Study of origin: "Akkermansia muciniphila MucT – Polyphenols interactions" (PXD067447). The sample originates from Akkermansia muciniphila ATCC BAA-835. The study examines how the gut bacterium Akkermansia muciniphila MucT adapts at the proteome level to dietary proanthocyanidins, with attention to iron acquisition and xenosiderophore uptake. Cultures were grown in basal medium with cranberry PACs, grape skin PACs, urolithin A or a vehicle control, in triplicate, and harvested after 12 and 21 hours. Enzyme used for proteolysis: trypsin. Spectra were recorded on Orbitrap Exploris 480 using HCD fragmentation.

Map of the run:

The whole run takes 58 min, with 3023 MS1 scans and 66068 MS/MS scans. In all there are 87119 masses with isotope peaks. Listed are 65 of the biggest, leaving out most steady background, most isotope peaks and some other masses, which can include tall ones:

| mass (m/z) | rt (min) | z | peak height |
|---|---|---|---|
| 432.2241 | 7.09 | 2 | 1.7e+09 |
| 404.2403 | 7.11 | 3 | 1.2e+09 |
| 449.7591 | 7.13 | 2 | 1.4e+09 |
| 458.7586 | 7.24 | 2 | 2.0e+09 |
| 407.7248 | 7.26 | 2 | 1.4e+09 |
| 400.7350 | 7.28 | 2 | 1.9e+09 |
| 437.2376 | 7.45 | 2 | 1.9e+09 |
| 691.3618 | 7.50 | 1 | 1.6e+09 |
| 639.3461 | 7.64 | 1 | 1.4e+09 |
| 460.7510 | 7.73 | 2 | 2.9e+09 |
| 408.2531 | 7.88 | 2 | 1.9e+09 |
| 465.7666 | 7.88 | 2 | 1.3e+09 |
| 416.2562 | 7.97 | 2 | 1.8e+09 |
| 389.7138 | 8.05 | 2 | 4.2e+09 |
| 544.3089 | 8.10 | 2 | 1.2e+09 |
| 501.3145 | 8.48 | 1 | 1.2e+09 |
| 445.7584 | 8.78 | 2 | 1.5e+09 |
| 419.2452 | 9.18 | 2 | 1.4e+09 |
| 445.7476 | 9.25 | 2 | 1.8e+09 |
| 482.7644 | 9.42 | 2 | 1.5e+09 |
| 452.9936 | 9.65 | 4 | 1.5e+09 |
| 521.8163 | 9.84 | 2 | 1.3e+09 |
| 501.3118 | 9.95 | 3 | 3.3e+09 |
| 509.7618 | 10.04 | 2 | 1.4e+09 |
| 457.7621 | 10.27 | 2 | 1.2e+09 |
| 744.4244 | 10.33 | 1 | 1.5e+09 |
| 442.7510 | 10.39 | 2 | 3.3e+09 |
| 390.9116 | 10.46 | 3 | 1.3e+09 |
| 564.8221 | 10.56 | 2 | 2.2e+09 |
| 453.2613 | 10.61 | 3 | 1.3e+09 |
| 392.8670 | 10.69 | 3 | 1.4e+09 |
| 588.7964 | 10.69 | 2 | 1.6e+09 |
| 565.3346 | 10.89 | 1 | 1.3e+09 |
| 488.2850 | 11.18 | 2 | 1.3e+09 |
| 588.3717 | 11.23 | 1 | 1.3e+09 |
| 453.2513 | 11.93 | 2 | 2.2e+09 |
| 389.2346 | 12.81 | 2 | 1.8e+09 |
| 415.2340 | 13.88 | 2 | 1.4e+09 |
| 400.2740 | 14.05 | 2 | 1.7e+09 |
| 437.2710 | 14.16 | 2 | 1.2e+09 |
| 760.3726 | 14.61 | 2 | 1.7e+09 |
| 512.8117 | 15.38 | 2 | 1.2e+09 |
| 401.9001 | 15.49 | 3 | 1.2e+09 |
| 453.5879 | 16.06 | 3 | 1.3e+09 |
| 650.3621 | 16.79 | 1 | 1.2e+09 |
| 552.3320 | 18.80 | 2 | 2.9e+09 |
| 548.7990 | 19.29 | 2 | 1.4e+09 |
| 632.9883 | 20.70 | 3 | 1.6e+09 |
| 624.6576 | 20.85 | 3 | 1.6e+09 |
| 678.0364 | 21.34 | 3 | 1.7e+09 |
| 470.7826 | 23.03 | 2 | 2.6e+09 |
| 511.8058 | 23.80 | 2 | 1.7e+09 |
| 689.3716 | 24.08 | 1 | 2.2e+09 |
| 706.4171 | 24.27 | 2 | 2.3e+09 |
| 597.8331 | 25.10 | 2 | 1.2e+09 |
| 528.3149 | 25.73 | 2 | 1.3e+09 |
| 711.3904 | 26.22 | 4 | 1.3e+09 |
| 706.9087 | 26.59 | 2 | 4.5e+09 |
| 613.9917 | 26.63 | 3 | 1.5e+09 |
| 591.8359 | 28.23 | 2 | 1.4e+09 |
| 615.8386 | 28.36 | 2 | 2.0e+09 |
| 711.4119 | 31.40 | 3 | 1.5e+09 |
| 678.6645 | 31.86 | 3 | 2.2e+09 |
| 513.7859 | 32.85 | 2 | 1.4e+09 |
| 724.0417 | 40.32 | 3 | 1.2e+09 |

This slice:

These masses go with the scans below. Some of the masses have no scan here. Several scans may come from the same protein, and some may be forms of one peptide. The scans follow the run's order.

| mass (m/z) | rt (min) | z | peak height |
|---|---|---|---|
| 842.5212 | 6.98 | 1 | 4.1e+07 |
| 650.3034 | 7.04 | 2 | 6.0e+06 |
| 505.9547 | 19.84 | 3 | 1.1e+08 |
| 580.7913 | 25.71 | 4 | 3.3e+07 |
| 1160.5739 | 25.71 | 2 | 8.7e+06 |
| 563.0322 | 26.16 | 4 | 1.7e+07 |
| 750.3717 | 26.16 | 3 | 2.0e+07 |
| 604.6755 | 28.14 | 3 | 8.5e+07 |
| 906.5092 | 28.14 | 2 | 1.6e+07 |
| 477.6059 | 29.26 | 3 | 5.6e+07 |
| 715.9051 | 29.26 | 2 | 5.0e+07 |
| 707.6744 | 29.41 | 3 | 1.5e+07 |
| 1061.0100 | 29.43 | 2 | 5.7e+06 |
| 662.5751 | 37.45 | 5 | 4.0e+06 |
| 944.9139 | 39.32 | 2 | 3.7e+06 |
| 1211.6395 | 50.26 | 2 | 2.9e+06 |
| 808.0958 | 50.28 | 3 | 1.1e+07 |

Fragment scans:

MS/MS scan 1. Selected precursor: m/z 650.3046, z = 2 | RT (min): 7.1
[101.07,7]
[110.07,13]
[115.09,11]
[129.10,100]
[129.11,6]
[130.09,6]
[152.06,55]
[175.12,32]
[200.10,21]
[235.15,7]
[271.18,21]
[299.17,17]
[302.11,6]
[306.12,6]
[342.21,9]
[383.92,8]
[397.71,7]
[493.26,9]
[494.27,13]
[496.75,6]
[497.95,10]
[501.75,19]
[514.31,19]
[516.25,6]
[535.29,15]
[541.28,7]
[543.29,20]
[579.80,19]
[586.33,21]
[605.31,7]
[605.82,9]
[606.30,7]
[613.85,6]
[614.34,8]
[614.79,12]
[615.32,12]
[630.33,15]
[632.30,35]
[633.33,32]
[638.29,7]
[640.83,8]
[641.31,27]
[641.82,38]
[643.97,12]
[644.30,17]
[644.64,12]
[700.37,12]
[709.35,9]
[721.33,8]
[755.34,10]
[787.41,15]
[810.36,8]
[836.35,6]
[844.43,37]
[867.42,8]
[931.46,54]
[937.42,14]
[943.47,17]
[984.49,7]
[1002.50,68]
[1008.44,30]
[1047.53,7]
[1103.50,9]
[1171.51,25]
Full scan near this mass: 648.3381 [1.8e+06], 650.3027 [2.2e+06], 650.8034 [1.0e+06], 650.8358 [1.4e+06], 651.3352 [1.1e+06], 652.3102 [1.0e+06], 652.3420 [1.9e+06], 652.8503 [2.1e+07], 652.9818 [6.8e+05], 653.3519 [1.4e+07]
Shortlist:
1. KYATDDEC[Propionamide]KR (prob. 35%)
2. none of these (prob. 65%)
From: Oxidoreductase domain protein (Amuc_2166, B2UPU5), if the peptide is right
Fragment assignments:
imm. R: 129.11
y1: 175.12
y4: 606.30
parent-H2O++: 641.31
y5: 721.33
y6: 836.35
y7: 937.42
y8: 1008.44
y9: 1171.51

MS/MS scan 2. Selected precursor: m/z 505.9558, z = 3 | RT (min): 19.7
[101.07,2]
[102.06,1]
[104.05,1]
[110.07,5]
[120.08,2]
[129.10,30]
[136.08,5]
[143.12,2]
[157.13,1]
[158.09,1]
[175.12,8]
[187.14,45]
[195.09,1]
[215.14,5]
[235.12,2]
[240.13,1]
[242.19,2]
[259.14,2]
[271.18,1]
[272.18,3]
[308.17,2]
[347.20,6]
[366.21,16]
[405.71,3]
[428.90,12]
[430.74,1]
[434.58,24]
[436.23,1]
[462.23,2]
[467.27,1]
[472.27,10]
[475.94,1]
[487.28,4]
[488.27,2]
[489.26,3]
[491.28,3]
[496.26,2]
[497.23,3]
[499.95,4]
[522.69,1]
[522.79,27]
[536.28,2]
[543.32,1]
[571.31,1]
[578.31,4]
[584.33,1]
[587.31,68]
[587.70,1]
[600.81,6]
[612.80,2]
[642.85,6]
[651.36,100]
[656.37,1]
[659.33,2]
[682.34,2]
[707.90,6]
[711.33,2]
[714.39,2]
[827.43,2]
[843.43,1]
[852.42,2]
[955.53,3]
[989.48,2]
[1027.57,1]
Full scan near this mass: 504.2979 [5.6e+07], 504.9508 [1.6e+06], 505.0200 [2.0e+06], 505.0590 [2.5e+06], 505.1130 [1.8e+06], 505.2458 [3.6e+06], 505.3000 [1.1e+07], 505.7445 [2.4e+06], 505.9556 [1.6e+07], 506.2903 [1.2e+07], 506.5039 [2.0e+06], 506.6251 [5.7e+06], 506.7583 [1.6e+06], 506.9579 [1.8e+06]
Shortlist:
1. TLKEALELRDTAR (prob. 99%)
From: Oxidoreductase domain protein (Amuc_2166, B2UPU5)
Fragment assignments:
imm. E: 102.06
y1-NH3: 158.09
y1: 175.12
a2: 187.14
b2: 215.14
int(LK): 242.19
y3: 347.20
y6++: 366.21
y7++: 430.74
y11+++: 434.58
y4: 462.23
b4: 472.27
y8++: 487.28
parent-H2O+++: 499.95
y9++: 522.79
b5: 543.32
y10-H2O++: 578.31
y10++: 587.31
y11-NH3++: 642.85
y11++: 651.36
y12++: 707.90
y6-NH3: 714.39
y7-NH3: 843.43
y8-H2O: 955.53

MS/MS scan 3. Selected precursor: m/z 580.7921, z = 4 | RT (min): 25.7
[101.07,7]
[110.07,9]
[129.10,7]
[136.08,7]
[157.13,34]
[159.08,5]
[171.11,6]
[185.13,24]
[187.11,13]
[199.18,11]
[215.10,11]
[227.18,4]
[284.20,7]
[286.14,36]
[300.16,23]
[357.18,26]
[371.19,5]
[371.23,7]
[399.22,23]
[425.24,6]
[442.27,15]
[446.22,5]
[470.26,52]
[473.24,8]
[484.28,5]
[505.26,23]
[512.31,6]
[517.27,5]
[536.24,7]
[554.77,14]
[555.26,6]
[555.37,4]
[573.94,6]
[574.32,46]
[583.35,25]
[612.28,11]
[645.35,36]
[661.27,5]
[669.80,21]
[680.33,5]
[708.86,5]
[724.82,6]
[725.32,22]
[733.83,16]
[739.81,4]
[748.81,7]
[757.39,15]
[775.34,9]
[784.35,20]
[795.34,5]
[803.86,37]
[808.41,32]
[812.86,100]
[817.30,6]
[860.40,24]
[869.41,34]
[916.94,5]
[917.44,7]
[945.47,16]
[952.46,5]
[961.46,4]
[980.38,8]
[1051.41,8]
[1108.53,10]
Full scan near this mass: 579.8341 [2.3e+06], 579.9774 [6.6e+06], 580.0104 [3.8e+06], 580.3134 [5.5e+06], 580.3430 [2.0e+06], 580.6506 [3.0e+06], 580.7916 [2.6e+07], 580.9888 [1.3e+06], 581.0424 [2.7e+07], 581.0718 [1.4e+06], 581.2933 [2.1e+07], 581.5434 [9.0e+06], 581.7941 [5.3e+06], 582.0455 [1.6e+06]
Shortlist:
1. LADVAIIGTQDDYHYAPC[Propionamide]RK (prob. 70%)
2. none of these (prob. 30%)
From: Oxidoreductase domain protein (Amuc_2166, B2UPU5), if the peptide is right
Fragment assignments:
imm. Q: 101.07
imm. H: 110.07
y1-H2O: 129.10
imm. Y: 136.08
a2: 157.13
int(GT): 159.08
int(VA): 171.11
b2: 185.13
int(DV-CO): 187.11
int(II-CO): 199.18
int(DV): 215.10
int(II): 227.18
int(VAI): 284.20
int(ADV): 286.14
b3: 300.16
int(ADVA): 357.18
a4: 371.23
b4: 399.22
a5: 442.27
b5: 470.26
y7++: 473.24
y8++: 554.77
y4: 574.32
b6: 583.35
y9++: 612.28
y5: 645.35
y10++: 669.80
y11-H2O++: 724.82
y11-NH3++: 725.32
y11++: 733.83
y12++: 784.35
y13-H2O++: 803.86
y6: 808.41
y13++: 812.86
y14-H2O++: 860.40
y14++: 869.41
y15-H2O++: 916.94
y15-NH3++: 917.44
y7: 945.47
y16-H2O++: 952.46
y16++: 961.46
y8: 1108.53

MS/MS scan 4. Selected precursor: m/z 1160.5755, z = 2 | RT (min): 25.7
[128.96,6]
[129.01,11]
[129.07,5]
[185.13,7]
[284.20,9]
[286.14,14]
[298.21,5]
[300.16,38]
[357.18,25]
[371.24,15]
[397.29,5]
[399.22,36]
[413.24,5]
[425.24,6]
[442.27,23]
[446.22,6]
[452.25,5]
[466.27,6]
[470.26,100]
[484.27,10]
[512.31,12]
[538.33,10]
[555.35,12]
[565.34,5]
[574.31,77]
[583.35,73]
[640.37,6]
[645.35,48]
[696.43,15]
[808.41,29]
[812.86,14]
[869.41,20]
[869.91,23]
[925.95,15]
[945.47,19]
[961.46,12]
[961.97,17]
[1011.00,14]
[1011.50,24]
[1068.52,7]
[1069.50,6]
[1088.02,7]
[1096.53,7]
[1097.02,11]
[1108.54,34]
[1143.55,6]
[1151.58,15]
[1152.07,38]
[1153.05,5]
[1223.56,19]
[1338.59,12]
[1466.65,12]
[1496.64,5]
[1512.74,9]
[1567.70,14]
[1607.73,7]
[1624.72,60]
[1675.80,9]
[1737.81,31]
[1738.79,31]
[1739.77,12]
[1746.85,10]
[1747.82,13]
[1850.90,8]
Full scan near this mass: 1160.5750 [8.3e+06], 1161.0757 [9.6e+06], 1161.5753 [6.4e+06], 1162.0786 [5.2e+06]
Shortlist:
1. LADVAIIGTQDDYHYAPC[Propionamide]RK (prob. 70%)
2. none of these (prob. 30%)
From: Oxidoreductase domain protein (Amuc_2166, B2UPU5), if the peptide is right
Fragment assignments:
b2: 185.13
int(VAI): 284.20
int(ADV): 286.14
b3: 300.16
int(ADVA): 357.18
b4: 399.22
a5: 442.27
b5-H2O: 452.25
b5: 470.26
a6: 555.35
b6-H2O: 565.34
y4: 574.31
b6: 583.35
y5: 645.35
b7: 696.43
y6: 808.41
y13++: 812.86
y14++: 869.41
y14++ isotope: 869.91
y15++: 925.95
y7: 945.47
y16++: 961.46
y16++ isotope: 961.97
y17++: 1011.00
y17++ isotope: 1011.50
y18++: 1068.52
y8: 1108.54
parent-H2O++: 1151.58
parent-NH3++: 1152.07
y9: 1223.56
y10: 1338.59
y11: 1466.65
b14: 1512.74
y12: 1567.70
y13: 1624.72
b15: 1675.80
y14: 1737.81
b16: 1746.85
y15: 1850.90

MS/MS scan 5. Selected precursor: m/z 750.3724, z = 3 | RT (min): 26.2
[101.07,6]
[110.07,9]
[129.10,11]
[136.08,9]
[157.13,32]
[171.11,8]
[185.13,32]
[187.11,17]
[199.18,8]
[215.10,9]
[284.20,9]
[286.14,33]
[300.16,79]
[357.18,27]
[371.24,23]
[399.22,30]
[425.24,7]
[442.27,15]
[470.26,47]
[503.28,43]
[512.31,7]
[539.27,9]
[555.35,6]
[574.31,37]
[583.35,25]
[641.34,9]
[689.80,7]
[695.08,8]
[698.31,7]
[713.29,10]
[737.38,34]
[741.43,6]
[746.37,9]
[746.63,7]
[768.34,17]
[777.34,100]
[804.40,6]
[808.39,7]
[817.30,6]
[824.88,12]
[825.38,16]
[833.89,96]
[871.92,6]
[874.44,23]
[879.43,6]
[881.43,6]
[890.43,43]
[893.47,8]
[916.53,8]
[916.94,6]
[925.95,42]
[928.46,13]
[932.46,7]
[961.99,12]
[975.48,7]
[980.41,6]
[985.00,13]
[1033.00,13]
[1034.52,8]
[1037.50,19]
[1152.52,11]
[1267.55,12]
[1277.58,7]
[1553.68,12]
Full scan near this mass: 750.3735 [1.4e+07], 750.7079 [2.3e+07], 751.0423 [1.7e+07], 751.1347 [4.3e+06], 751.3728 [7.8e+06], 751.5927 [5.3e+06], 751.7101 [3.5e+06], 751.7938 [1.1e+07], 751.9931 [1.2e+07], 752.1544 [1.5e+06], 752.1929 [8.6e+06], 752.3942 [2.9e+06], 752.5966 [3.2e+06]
Shortlist:
1. LADVAIIGTQDDYHYAPCRK (prob. 99%)
From: Oxidoreductase domain protein (Amuc_2166, B2UPU5)
Fragment assignments:
imm. Q: 101.07
imm. H: 110.07
y1-H2O: 129.10
imm. Y: 136.08
a2: 157.13
int(VA): 171.11
b2: 185.13
int(DV-CO): 187.11
int(DV): 215.10
int(VAI): 284.20
int(ADV): 286.14
b3: 300.16
int(ADVA): 357.18
b4: 399.22
a5: 442.27
b5: 470.26
y4: 503.28
a6: 555.35
y5: 574.31
b6: 583.35
y11-NH3++: 689.80
y11++: 698.31
y6: 737.38
y13-H2O++: 768.34
y13++: 777.34
y14-H2O++: 824.88
y14-NH3++: 825.38
y14++: 833.89
y7: 874.44
y15-H2O++: 881.43
y15++: 890.43
y16-H2O++: 916.94
y16++: 925.95
y17++: 975.48
y18++: 1033.00
y8: 1037.50
y9: 1152.52
y10: 1267.55
y13: 1553.68
Further peaks fit a co-eluting peptide: QRQEVYQVLLEQRDHPTANEVYQR/4 at m/z 750.64, with b5 641.34, b6 804.40, y6 808.39, y7 879.43, b7 932.46

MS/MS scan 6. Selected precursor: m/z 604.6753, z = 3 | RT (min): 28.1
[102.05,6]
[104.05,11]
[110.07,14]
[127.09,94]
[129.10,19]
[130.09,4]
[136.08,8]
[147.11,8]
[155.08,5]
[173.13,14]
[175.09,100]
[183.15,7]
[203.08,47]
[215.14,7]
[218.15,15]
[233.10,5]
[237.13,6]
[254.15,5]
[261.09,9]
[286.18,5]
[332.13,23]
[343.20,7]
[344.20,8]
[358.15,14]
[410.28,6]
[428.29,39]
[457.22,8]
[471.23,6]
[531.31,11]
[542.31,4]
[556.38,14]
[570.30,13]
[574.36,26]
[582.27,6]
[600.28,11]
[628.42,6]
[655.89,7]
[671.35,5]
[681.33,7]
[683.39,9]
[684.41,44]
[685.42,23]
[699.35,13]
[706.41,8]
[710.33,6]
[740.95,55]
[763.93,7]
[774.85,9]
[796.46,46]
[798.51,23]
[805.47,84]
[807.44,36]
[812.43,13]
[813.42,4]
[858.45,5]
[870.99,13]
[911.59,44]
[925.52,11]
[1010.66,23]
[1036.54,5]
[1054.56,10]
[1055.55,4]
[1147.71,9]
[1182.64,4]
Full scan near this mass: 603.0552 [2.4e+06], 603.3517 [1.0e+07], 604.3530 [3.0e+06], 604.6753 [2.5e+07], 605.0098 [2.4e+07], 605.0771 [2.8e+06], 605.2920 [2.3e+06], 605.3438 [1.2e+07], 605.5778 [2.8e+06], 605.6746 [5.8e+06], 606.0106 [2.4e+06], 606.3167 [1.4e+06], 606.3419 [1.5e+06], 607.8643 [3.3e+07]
Shortlist:
1. AMELGYHVLLEKPIAK (prob. 99%)
From: Oxidoreductase domain protein (Amuc_2166, B2UPU5)
Fragment assignments:
imm. E: 102.05
imm. M: 104.05
imm. H: 110.07
y1-H2O: 129.10
y1-NH3: 130.09
imm. Y: 136.08
y1: 147.11
a2: 175.09
b2: 203.08
y2: 218.15
int(ME-CO): 233.10
int(HV): 237.13
int(ME): 261.09
b3: 332.13
int(GYH): 358.15
y4-H2O: 410.28
y4: 428.29
int(GYHV): 457.22
int(LGYH): 471.23
y5: 556.38
y10++: 574.36
y11++: 655.89
y12++: 684.41
y6: 685.42
y13++: 740.95
y14-H2O++: 796.46
y7: 798.51
y14++: 805.47
y15++: 870.99
y8: 911.59
y9: 1010.66
y10: 1147.71

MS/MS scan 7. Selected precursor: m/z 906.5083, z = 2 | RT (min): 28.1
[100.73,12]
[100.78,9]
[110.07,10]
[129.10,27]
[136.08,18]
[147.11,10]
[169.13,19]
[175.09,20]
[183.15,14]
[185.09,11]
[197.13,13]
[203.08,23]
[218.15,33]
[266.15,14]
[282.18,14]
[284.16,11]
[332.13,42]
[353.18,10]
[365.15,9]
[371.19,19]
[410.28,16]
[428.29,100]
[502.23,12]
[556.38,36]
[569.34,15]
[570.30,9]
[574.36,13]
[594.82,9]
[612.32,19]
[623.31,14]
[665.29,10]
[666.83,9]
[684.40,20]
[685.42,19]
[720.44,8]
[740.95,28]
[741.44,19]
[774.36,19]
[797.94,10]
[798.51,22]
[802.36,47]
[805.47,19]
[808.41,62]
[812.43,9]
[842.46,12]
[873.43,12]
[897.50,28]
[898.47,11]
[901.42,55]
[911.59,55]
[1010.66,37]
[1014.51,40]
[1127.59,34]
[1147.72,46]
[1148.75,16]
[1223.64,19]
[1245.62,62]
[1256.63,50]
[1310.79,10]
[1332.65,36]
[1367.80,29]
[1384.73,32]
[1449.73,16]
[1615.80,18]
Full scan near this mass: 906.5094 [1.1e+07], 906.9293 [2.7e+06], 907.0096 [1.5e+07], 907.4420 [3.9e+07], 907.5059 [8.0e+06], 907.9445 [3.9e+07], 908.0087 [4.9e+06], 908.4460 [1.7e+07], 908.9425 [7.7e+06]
Same neutral mass as scan 6, at another charge and at about the same time. Recurring here: that scan's y7, y8, y9, y10, y10++, y12++, y13++ and y14++.
Shortlist:
1. AMELGYHVLLEKPIAK (prob. 99%)
From: Oxidoreductase domain protein (Amuc_2166, B2UPU5)
Fragment assignments:
imm. H: 110.07
y1-H2O: 129.10
imm. Y: 136.08
y1: 147.11
a2: 175.09
b2: 203.08
y2: 218.15
int(PIA): 282.18
b3: 332.13
y4-H2O: 410.28
y4: 428.29
b5: 502.23
y5: 556.38
y10++: 574.36
b6: 665.29
y12++: 684.40
y6: 685.42
y13++: 740.95
a7: 774.36
b14++: 797.94
y7: 798.51
b7: 802.36
y14++: 805.47
a8: 873.43
parent-H2O++: 897.50
b8: 901.42
y8: 911.59
y9: 1010.66
b9: 1014.51
b10: 1127.59
y10: 1147.72
b11: 1256.63
y11: 1310.79
y12: 1367.80
b12: 1384.73

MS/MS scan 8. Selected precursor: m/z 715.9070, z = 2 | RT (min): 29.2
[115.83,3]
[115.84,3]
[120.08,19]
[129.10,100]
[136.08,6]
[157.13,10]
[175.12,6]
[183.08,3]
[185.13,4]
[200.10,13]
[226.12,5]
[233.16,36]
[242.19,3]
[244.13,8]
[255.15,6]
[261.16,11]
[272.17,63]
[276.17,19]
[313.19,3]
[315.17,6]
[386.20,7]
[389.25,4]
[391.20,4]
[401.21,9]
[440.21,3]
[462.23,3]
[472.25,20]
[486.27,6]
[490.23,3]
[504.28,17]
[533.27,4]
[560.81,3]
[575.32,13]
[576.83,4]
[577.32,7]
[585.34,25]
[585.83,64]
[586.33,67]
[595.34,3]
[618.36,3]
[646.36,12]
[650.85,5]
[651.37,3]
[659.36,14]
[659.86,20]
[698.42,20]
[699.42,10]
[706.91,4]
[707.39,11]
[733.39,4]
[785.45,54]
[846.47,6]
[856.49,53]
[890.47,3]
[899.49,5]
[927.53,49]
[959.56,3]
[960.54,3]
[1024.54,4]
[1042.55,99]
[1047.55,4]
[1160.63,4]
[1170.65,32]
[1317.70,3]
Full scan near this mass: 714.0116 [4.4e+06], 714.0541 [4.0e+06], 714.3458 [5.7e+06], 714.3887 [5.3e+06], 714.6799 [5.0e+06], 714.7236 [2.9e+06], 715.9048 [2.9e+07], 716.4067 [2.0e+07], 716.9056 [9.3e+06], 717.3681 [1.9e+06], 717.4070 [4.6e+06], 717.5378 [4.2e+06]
Shortlist:
1. LFKDAASLLAEPR (prob. 99%)
From: Oxidoreductase domain protein (Amuc_2166, B2UPU5)
Fragment assignments:
imm. F: 120.08
int(LA-CO): 157.13
y1: 175.12
int(LA): 185.13
a2: 233.16
int(KD): 244.13
y2-NH3: 255.15
b2: 261.16
y2: 272.17
int(FK): 276.17
b6-NH3++: 315.17
int(KDAA): 386.20
b3: 389.25
int(FKD): 391.20
y3: 401.21
y4: 472.25
b4-H2O: 486.27
b4: 504.28
b5: 575.32
y11-H2O++: 576.83
y11-NH3++: 577.32
y5: 585.34
y11++: 585.83
y11++ isotope: 586.33
a6: 618.36
b6: 646.36
y12-NH3++: 650.85
y12++: 659.36
y12++ isotope: 659.86
y6: 698.42
parent-H2O++: 706.91
parent-NH3++: 707.39
b7: 733.39
y7: 785.45
b8: 846.47
y8: 856.49
y9: 927.53
b9: 959.56
y10-H2O: 1024.54
y10: 1042.55
y11: 1170.65

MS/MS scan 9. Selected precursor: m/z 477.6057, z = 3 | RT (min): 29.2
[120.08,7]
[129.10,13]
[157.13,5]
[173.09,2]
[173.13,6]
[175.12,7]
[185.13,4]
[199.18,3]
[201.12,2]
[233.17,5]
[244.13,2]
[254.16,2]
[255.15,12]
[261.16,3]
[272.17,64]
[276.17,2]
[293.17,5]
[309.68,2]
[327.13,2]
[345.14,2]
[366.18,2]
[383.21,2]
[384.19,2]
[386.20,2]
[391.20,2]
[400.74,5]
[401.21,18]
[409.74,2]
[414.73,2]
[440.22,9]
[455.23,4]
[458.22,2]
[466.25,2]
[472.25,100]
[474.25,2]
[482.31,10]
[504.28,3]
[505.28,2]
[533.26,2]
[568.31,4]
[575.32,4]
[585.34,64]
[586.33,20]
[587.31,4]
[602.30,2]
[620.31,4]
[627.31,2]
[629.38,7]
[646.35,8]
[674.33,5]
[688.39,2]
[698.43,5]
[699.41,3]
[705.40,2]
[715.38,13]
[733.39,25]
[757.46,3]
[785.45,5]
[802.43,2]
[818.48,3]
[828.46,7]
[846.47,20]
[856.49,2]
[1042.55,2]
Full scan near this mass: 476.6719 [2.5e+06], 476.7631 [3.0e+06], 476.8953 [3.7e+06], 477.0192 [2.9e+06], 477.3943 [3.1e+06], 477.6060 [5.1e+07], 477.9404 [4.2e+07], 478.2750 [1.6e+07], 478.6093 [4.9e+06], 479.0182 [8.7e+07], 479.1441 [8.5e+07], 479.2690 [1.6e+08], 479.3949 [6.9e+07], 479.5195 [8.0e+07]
Same neutral mass as scan 8, at another charge and at about the same time. The peaks in common include scan 8's y2, y3, y4, y5, y6, y7, y8 and y10.
Shortlist:
1. LFKDAASLLAEPR (prob. 99%)
From: Oxidoreductase domain protein (Amuc_2166, B2UPU5)
Fragment assignments:
imm. F: 120.08
int(LA-CO): 157.13
int(SL-CO): 173.13
y1: 175.12
int(LA): 185.13
int(SL): 201.12
a2: 233.17
b4-NH3++: 244.13
y2-H2O: 254.16
y2-NH3: 255.15
b2: 261.16
y2: 272.17
int(FK): 276.17
y5++: 293.17
int(DAAS): 345.14
y3-H2O: 383.21
int(KDAA): 386.20
y3: 401.21
b8-H2O++: 414.73
y4-NH3: 455.23
y4: 472.25
b4: 504.28
y5-NH3: 568.31
b5: 575.32
y5: 585.34
b6: 646.35
y6: 698.43
a7: 705.40
b7-H2O: 715.38
b7: 733.39
y7: 785.45
a8: 818.48
b8-H2O: 828.46
b8: 846.47
y8: 856.49
y10: 1042.55
Further peaks fit a co-eluting peptide: RAPDFSKFPRLP/3 at m/z 477.60, with b4 440.22, y4 482.31, y5 629.38, b6 674.33

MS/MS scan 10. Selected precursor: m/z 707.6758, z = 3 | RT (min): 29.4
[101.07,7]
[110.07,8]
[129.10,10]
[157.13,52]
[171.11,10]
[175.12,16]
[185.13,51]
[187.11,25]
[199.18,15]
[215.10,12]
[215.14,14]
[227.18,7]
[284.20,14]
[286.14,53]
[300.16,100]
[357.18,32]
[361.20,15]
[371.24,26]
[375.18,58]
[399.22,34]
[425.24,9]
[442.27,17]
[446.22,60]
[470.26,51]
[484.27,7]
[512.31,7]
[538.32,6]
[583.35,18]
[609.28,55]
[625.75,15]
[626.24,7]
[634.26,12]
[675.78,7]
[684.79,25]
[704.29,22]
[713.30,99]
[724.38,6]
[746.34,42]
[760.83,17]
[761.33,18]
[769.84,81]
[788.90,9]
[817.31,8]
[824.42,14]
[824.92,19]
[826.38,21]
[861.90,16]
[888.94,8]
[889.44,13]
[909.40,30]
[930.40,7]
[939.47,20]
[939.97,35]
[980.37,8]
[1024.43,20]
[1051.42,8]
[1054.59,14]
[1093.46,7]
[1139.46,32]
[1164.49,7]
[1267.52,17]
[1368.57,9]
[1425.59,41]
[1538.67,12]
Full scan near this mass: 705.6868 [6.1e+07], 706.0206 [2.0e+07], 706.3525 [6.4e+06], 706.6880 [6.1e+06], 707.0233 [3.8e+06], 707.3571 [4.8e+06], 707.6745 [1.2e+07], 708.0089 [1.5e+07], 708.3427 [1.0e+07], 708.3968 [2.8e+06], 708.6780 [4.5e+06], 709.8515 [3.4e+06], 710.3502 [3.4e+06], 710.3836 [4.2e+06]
Against scan 5, the neutral mass is about 128.09 Da lighter. Shared peaks include scan 5's b2, b3, b4, b5 and b6. Shifted by that mass: scan 5's y4 to 375.18 (y3 here), y5 to 446.22 (y4 here), y6 to 609.28 (y5 here), y7 to 746.34 (y6 here), y8 to 909.40 (y7 here).
Shortlist:
1. LADVAIIGTQDDYHYAPCR (prob. 99%)
From: Oxidoreductase domain protein (Amuc_2166, B2UPU5)
Fragment assignments:
imm. Q: 101.07
imm. H: 110.07
a2: 157.13
int(VA): 171.11
y1: 175.12
b2: 185.13
int(DV-CO): 187.11
int(II-CO): 199.18
int(DV): 215.10
int(II): 227.18
int(VAI): 284.20
int(ADV): 286.14
b3: 300.16
int(ADVA): 357.18
y3: 375.18
b4: 399.22
a5: 442.27
y4: 446.22
b5: 470.26
b6: 583.35
y5: 609.28
y10-NH3++: 625.75
y10++: 634.26
y11-H2O++: 675.78
y11++: 684.79
y12-H2O++: 704.29
y12++: 713.30
y6: 746.34
y13-H2O++: 760.83
y13-NH3++: 761.33
y13++: 769.84
y14++: 826.38
y15++: 861.90
y7: 909.40
y8: 1024.43
y9: 1139.46
y10: 1267.52
y11: 1368.57
y12: 1425.59
y13: 1538.67

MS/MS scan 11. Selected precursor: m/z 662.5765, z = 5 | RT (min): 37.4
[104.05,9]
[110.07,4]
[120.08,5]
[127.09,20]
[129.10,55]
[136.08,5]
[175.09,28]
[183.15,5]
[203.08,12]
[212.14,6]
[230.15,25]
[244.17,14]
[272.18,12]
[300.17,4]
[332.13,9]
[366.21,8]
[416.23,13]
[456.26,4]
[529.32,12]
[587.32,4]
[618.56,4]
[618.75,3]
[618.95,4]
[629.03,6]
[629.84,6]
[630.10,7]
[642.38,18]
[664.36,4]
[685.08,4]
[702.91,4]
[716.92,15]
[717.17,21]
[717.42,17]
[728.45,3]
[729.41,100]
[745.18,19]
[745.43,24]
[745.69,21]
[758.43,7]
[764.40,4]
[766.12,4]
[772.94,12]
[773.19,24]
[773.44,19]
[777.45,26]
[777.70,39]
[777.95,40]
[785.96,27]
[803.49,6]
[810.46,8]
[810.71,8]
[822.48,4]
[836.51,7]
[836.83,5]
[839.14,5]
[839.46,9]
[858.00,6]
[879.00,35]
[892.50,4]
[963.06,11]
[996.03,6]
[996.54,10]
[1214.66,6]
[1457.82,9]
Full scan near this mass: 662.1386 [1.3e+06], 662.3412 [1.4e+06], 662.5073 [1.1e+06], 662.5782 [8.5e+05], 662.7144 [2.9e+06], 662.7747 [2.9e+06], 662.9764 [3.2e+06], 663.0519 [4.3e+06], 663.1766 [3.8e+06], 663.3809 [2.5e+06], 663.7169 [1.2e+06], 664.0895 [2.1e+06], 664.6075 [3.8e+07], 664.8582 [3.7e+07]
Shortlist:
1. AMELGYHVLLEKPIAKTLKEALELRDTAR (prob. 90%)
From: Oxidoreductase domain protein (Amuc_2166, B2UPU5)
Fragment assignments:
imm. M: 104.05
imm. H: 110.07
imm. Y: 136.08
a2: 175.09
b2: 203.08
b3: 332.13
y6++: 366.21
y10++: 587.32
y17+++: 642.38
y18+++: 685.08
y13++: 758.43
y21+++: 803.49
y14++: 822.48
y22+++: 836.51
y15++: 858.00
y17++: 963.06
Further peaks fit a co-eluting peptide: TKWIPLQNLKLEMFPK/3 at m/z 662.72, with b2 230.15, y2 244.17, b3 416.23, b4 529.32, y6 764.40, y7 892.50, y12 1457.82

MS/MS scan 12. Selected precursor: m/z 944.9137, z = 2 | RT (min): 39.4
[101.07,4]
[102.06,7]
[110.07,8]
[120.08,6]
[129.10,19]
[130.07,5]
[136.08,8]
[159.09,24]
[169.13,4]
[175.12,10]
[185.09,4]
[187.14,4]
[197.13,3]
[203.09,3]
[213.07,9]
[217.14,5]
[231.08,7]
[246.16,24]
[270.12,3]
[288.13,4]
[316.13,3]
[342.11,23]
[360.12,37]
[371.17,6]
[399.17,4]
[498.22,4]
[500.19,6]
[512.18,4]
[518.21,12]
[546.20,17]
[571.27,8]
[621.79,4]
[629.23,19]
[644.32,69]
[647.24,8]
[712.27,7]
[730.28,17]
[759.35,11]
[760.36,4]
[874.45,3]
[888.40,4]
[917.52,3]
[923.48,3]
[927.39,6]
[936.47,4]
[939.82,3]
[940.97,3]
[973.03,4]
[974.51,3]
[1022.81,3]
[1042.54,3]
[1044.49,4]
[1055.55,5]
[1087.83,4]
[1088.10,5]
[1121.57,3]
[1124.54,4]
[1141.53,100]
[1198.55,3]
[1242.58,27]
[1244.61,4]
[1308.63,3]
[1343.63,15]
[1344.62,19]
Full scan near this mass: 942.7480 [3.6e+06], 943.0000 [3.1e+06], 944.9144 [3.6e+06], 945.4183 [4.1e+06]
Shortlist:
1. [Delta:H(2)C(2)]-CTEWTTPVGEDPWDAR (prob. 90%)
From: Oxidoreductase domain protein (Amuc_2166, B2UPU5)
Fragment assignments:
imm. E: 102.06
imm. W: 159.09
int(PV-CO): 169.13
y1: 175.12
int(PV): 197.13
a2: 203.09
b2-H2O: 213.07
b2: 231.08
y2: 246.16
int(WT-H2O): 270.12
int(WT): 288.13
int(EW): 316.13
b3-H2O: 342.11
b3: 360.12
int(DPW): 399.17
int(PVGED): 498.22
a4: 518.21
b4: 546.20
y10++: 571.27
y11++: 621.79
b5-H2O: 629.23
y5: 644.32
b6-H2O: 730.28
y6: 759.35
y7: 888.40
y8-H2O: 927.39
y10: 1141.53
y11: 1242.58
y12: 1343.63
y12 isotope: 1344.62

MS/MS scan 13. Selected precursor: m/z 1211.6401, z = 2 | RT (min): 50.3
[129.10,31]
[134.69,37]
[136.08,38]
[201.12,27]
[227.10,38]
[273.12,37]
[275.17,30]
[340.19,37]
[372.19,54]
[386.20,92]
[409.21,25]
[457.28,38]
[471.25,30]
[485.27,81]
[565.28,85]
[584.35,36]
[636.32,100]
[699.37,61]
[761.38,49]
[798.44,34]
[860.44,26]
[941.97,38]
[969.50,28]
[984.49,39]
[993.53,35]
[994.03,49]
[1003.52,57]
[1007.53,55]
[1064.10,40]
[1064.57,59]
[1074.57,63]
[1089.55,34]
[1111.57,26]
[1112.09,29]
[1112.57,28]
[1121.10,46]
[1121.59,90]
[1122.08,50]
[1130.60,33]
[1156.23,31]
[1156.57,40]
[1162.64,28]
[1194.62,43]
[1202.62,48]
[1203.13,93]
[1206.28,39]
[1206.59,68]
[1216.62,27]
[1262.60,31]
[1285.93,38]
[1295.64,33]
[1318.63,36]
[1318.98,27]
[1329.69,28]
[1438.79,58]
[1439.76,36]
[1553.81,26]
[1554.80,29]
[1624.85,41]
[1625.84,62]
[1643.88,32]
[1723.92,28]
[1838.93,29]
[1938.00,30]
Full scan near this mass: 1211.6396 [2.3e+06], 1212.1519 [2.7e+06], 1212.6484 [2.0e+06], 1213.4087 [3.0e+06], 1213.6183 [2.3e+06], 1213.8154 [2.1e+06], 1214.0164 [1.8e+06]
Shortlist:
1. LSGQVVDVADFERKVAEGILNY (prob. 99%)
From: Oxidoreductase domain protein (Amuc_2166, B2UPU5)
Fragment assignments:
imm. Y: 136.08
b2: 201.12
int(SGQ): 273.12
int(SGQV): 372.19
b4: 386.20
y3: 409.21
a5: 457.28
b5: 485.27
b6: 584.35
b7: 699.37
y7-H2O: 761.38
b8: 798.44
y8-H2O: 860.44
b18-H2O++: 941.97
y17++: 969.50
b10: 984.49
b19++: 1007.53
y19-NH3++: 1074.57
y20++: 1111.57
b21-H2O++: 1112.09
b21-NH3++: 1112.57
b21++: 1121.10
b21++ isotope: 1121.59
y10: 1162.64
parent-H2O++: 1202.62
parent-NH3++: 1203.13
y12: 1438.79
y13: 1553.81
y14: 1624.85
b15-H2O: 1625.84
b15: 1643.88
y15: 1723.92
y16: 1838.93
y17: 1938.00

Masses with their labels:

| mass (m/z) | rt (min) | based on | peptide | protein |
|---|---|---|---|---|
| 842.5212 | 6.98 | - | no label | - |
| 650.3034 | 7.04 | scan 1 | KYATDDEC[Propionamide]KR (only a guess) | Oxidoreductase domain protein (B2UPU5), if the peptide is right |
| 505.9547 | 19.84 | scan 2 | TLKEALELRDTAR | Oxidoreductase domain protein (B2UPU5) |
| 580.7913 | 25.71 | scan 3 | LADVAIIGTQDDYHYAPC[Propionamide]RK (uncertain) | Oxidoreductase domain protein (B2UPU5), if the peptide is right |
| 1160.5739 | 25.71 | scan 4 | LADVAIIGTQDDYHYAPC[Propionamide]RK (uncertain) | Oxidoreductase domain protein (B2UPU5), if the peptide is right |
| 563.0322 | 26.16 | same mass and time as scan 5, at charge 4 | LADVAIIGTQDDYHYAPCRK | Oxidoreductase domain protein (B2UPU5) |
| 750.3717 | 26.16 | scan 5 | LADVAIIGTQDDYHYAPCRK | Oxidoreductase domain protein (B2UPU5) |
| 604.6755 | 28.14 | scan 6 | AMELGYHVLLEKPIAK | Oxidoreductase domain protein (B2UPU5) |
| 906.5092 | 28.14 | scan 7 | AMELGYHVLLEKPIAK | Oxidoreductase domain protein (B2UPU5) |
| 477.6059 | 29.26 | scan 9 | LFKDAASLLAEPR | Oxidoreductase domain protein (B2UPU5) |
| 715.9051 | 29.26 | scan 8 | LFKDAASLLAEPR | Oxidoreductase domain protein (B2UPU5) |
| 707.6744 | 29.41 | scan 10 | LADVAIIGTQDDYHYAPCR | Oxidoreductase domain protein (B2UPU5) |
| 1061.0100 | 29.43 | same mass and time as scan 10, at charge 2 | LADVAIIGTQDDYHYAPCR | Oxidoreductase domain protein (B2UPU5) |
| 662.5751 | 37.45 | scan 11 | AMELGYHVLLEKPIAKTLKEALELRDTAR | Oxidoreductase domain protein (B2UPU5) |
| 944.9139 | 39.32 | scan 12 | [Delta:H(2)C(2)]-CTEWTTPVGEDPWDAR | Oxidoreductase domain protein (B2UPU5) |
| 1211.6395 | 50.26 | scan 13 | LSGQVVDVADFERKVAEGILNY | Oxidoreductase domain protein (B2UPU5) |
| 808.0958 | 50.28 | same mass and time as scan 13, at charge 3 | LSGQVVDVADFERKVAEGILNY | Oxidoreductase domain protein (B2UPU5) |

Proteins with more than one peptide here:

- Scans 2, 5, 6, 7, 8, 9, 10, 11, 12 and 13: 8 peptides of Oxidoreductase domain protein (Amuc_2166, B2UPU5). These scans cover residues 62-123, 234-249 and 419-440 of its 440 residues. Scans 1, 3 and 4 may belong here too.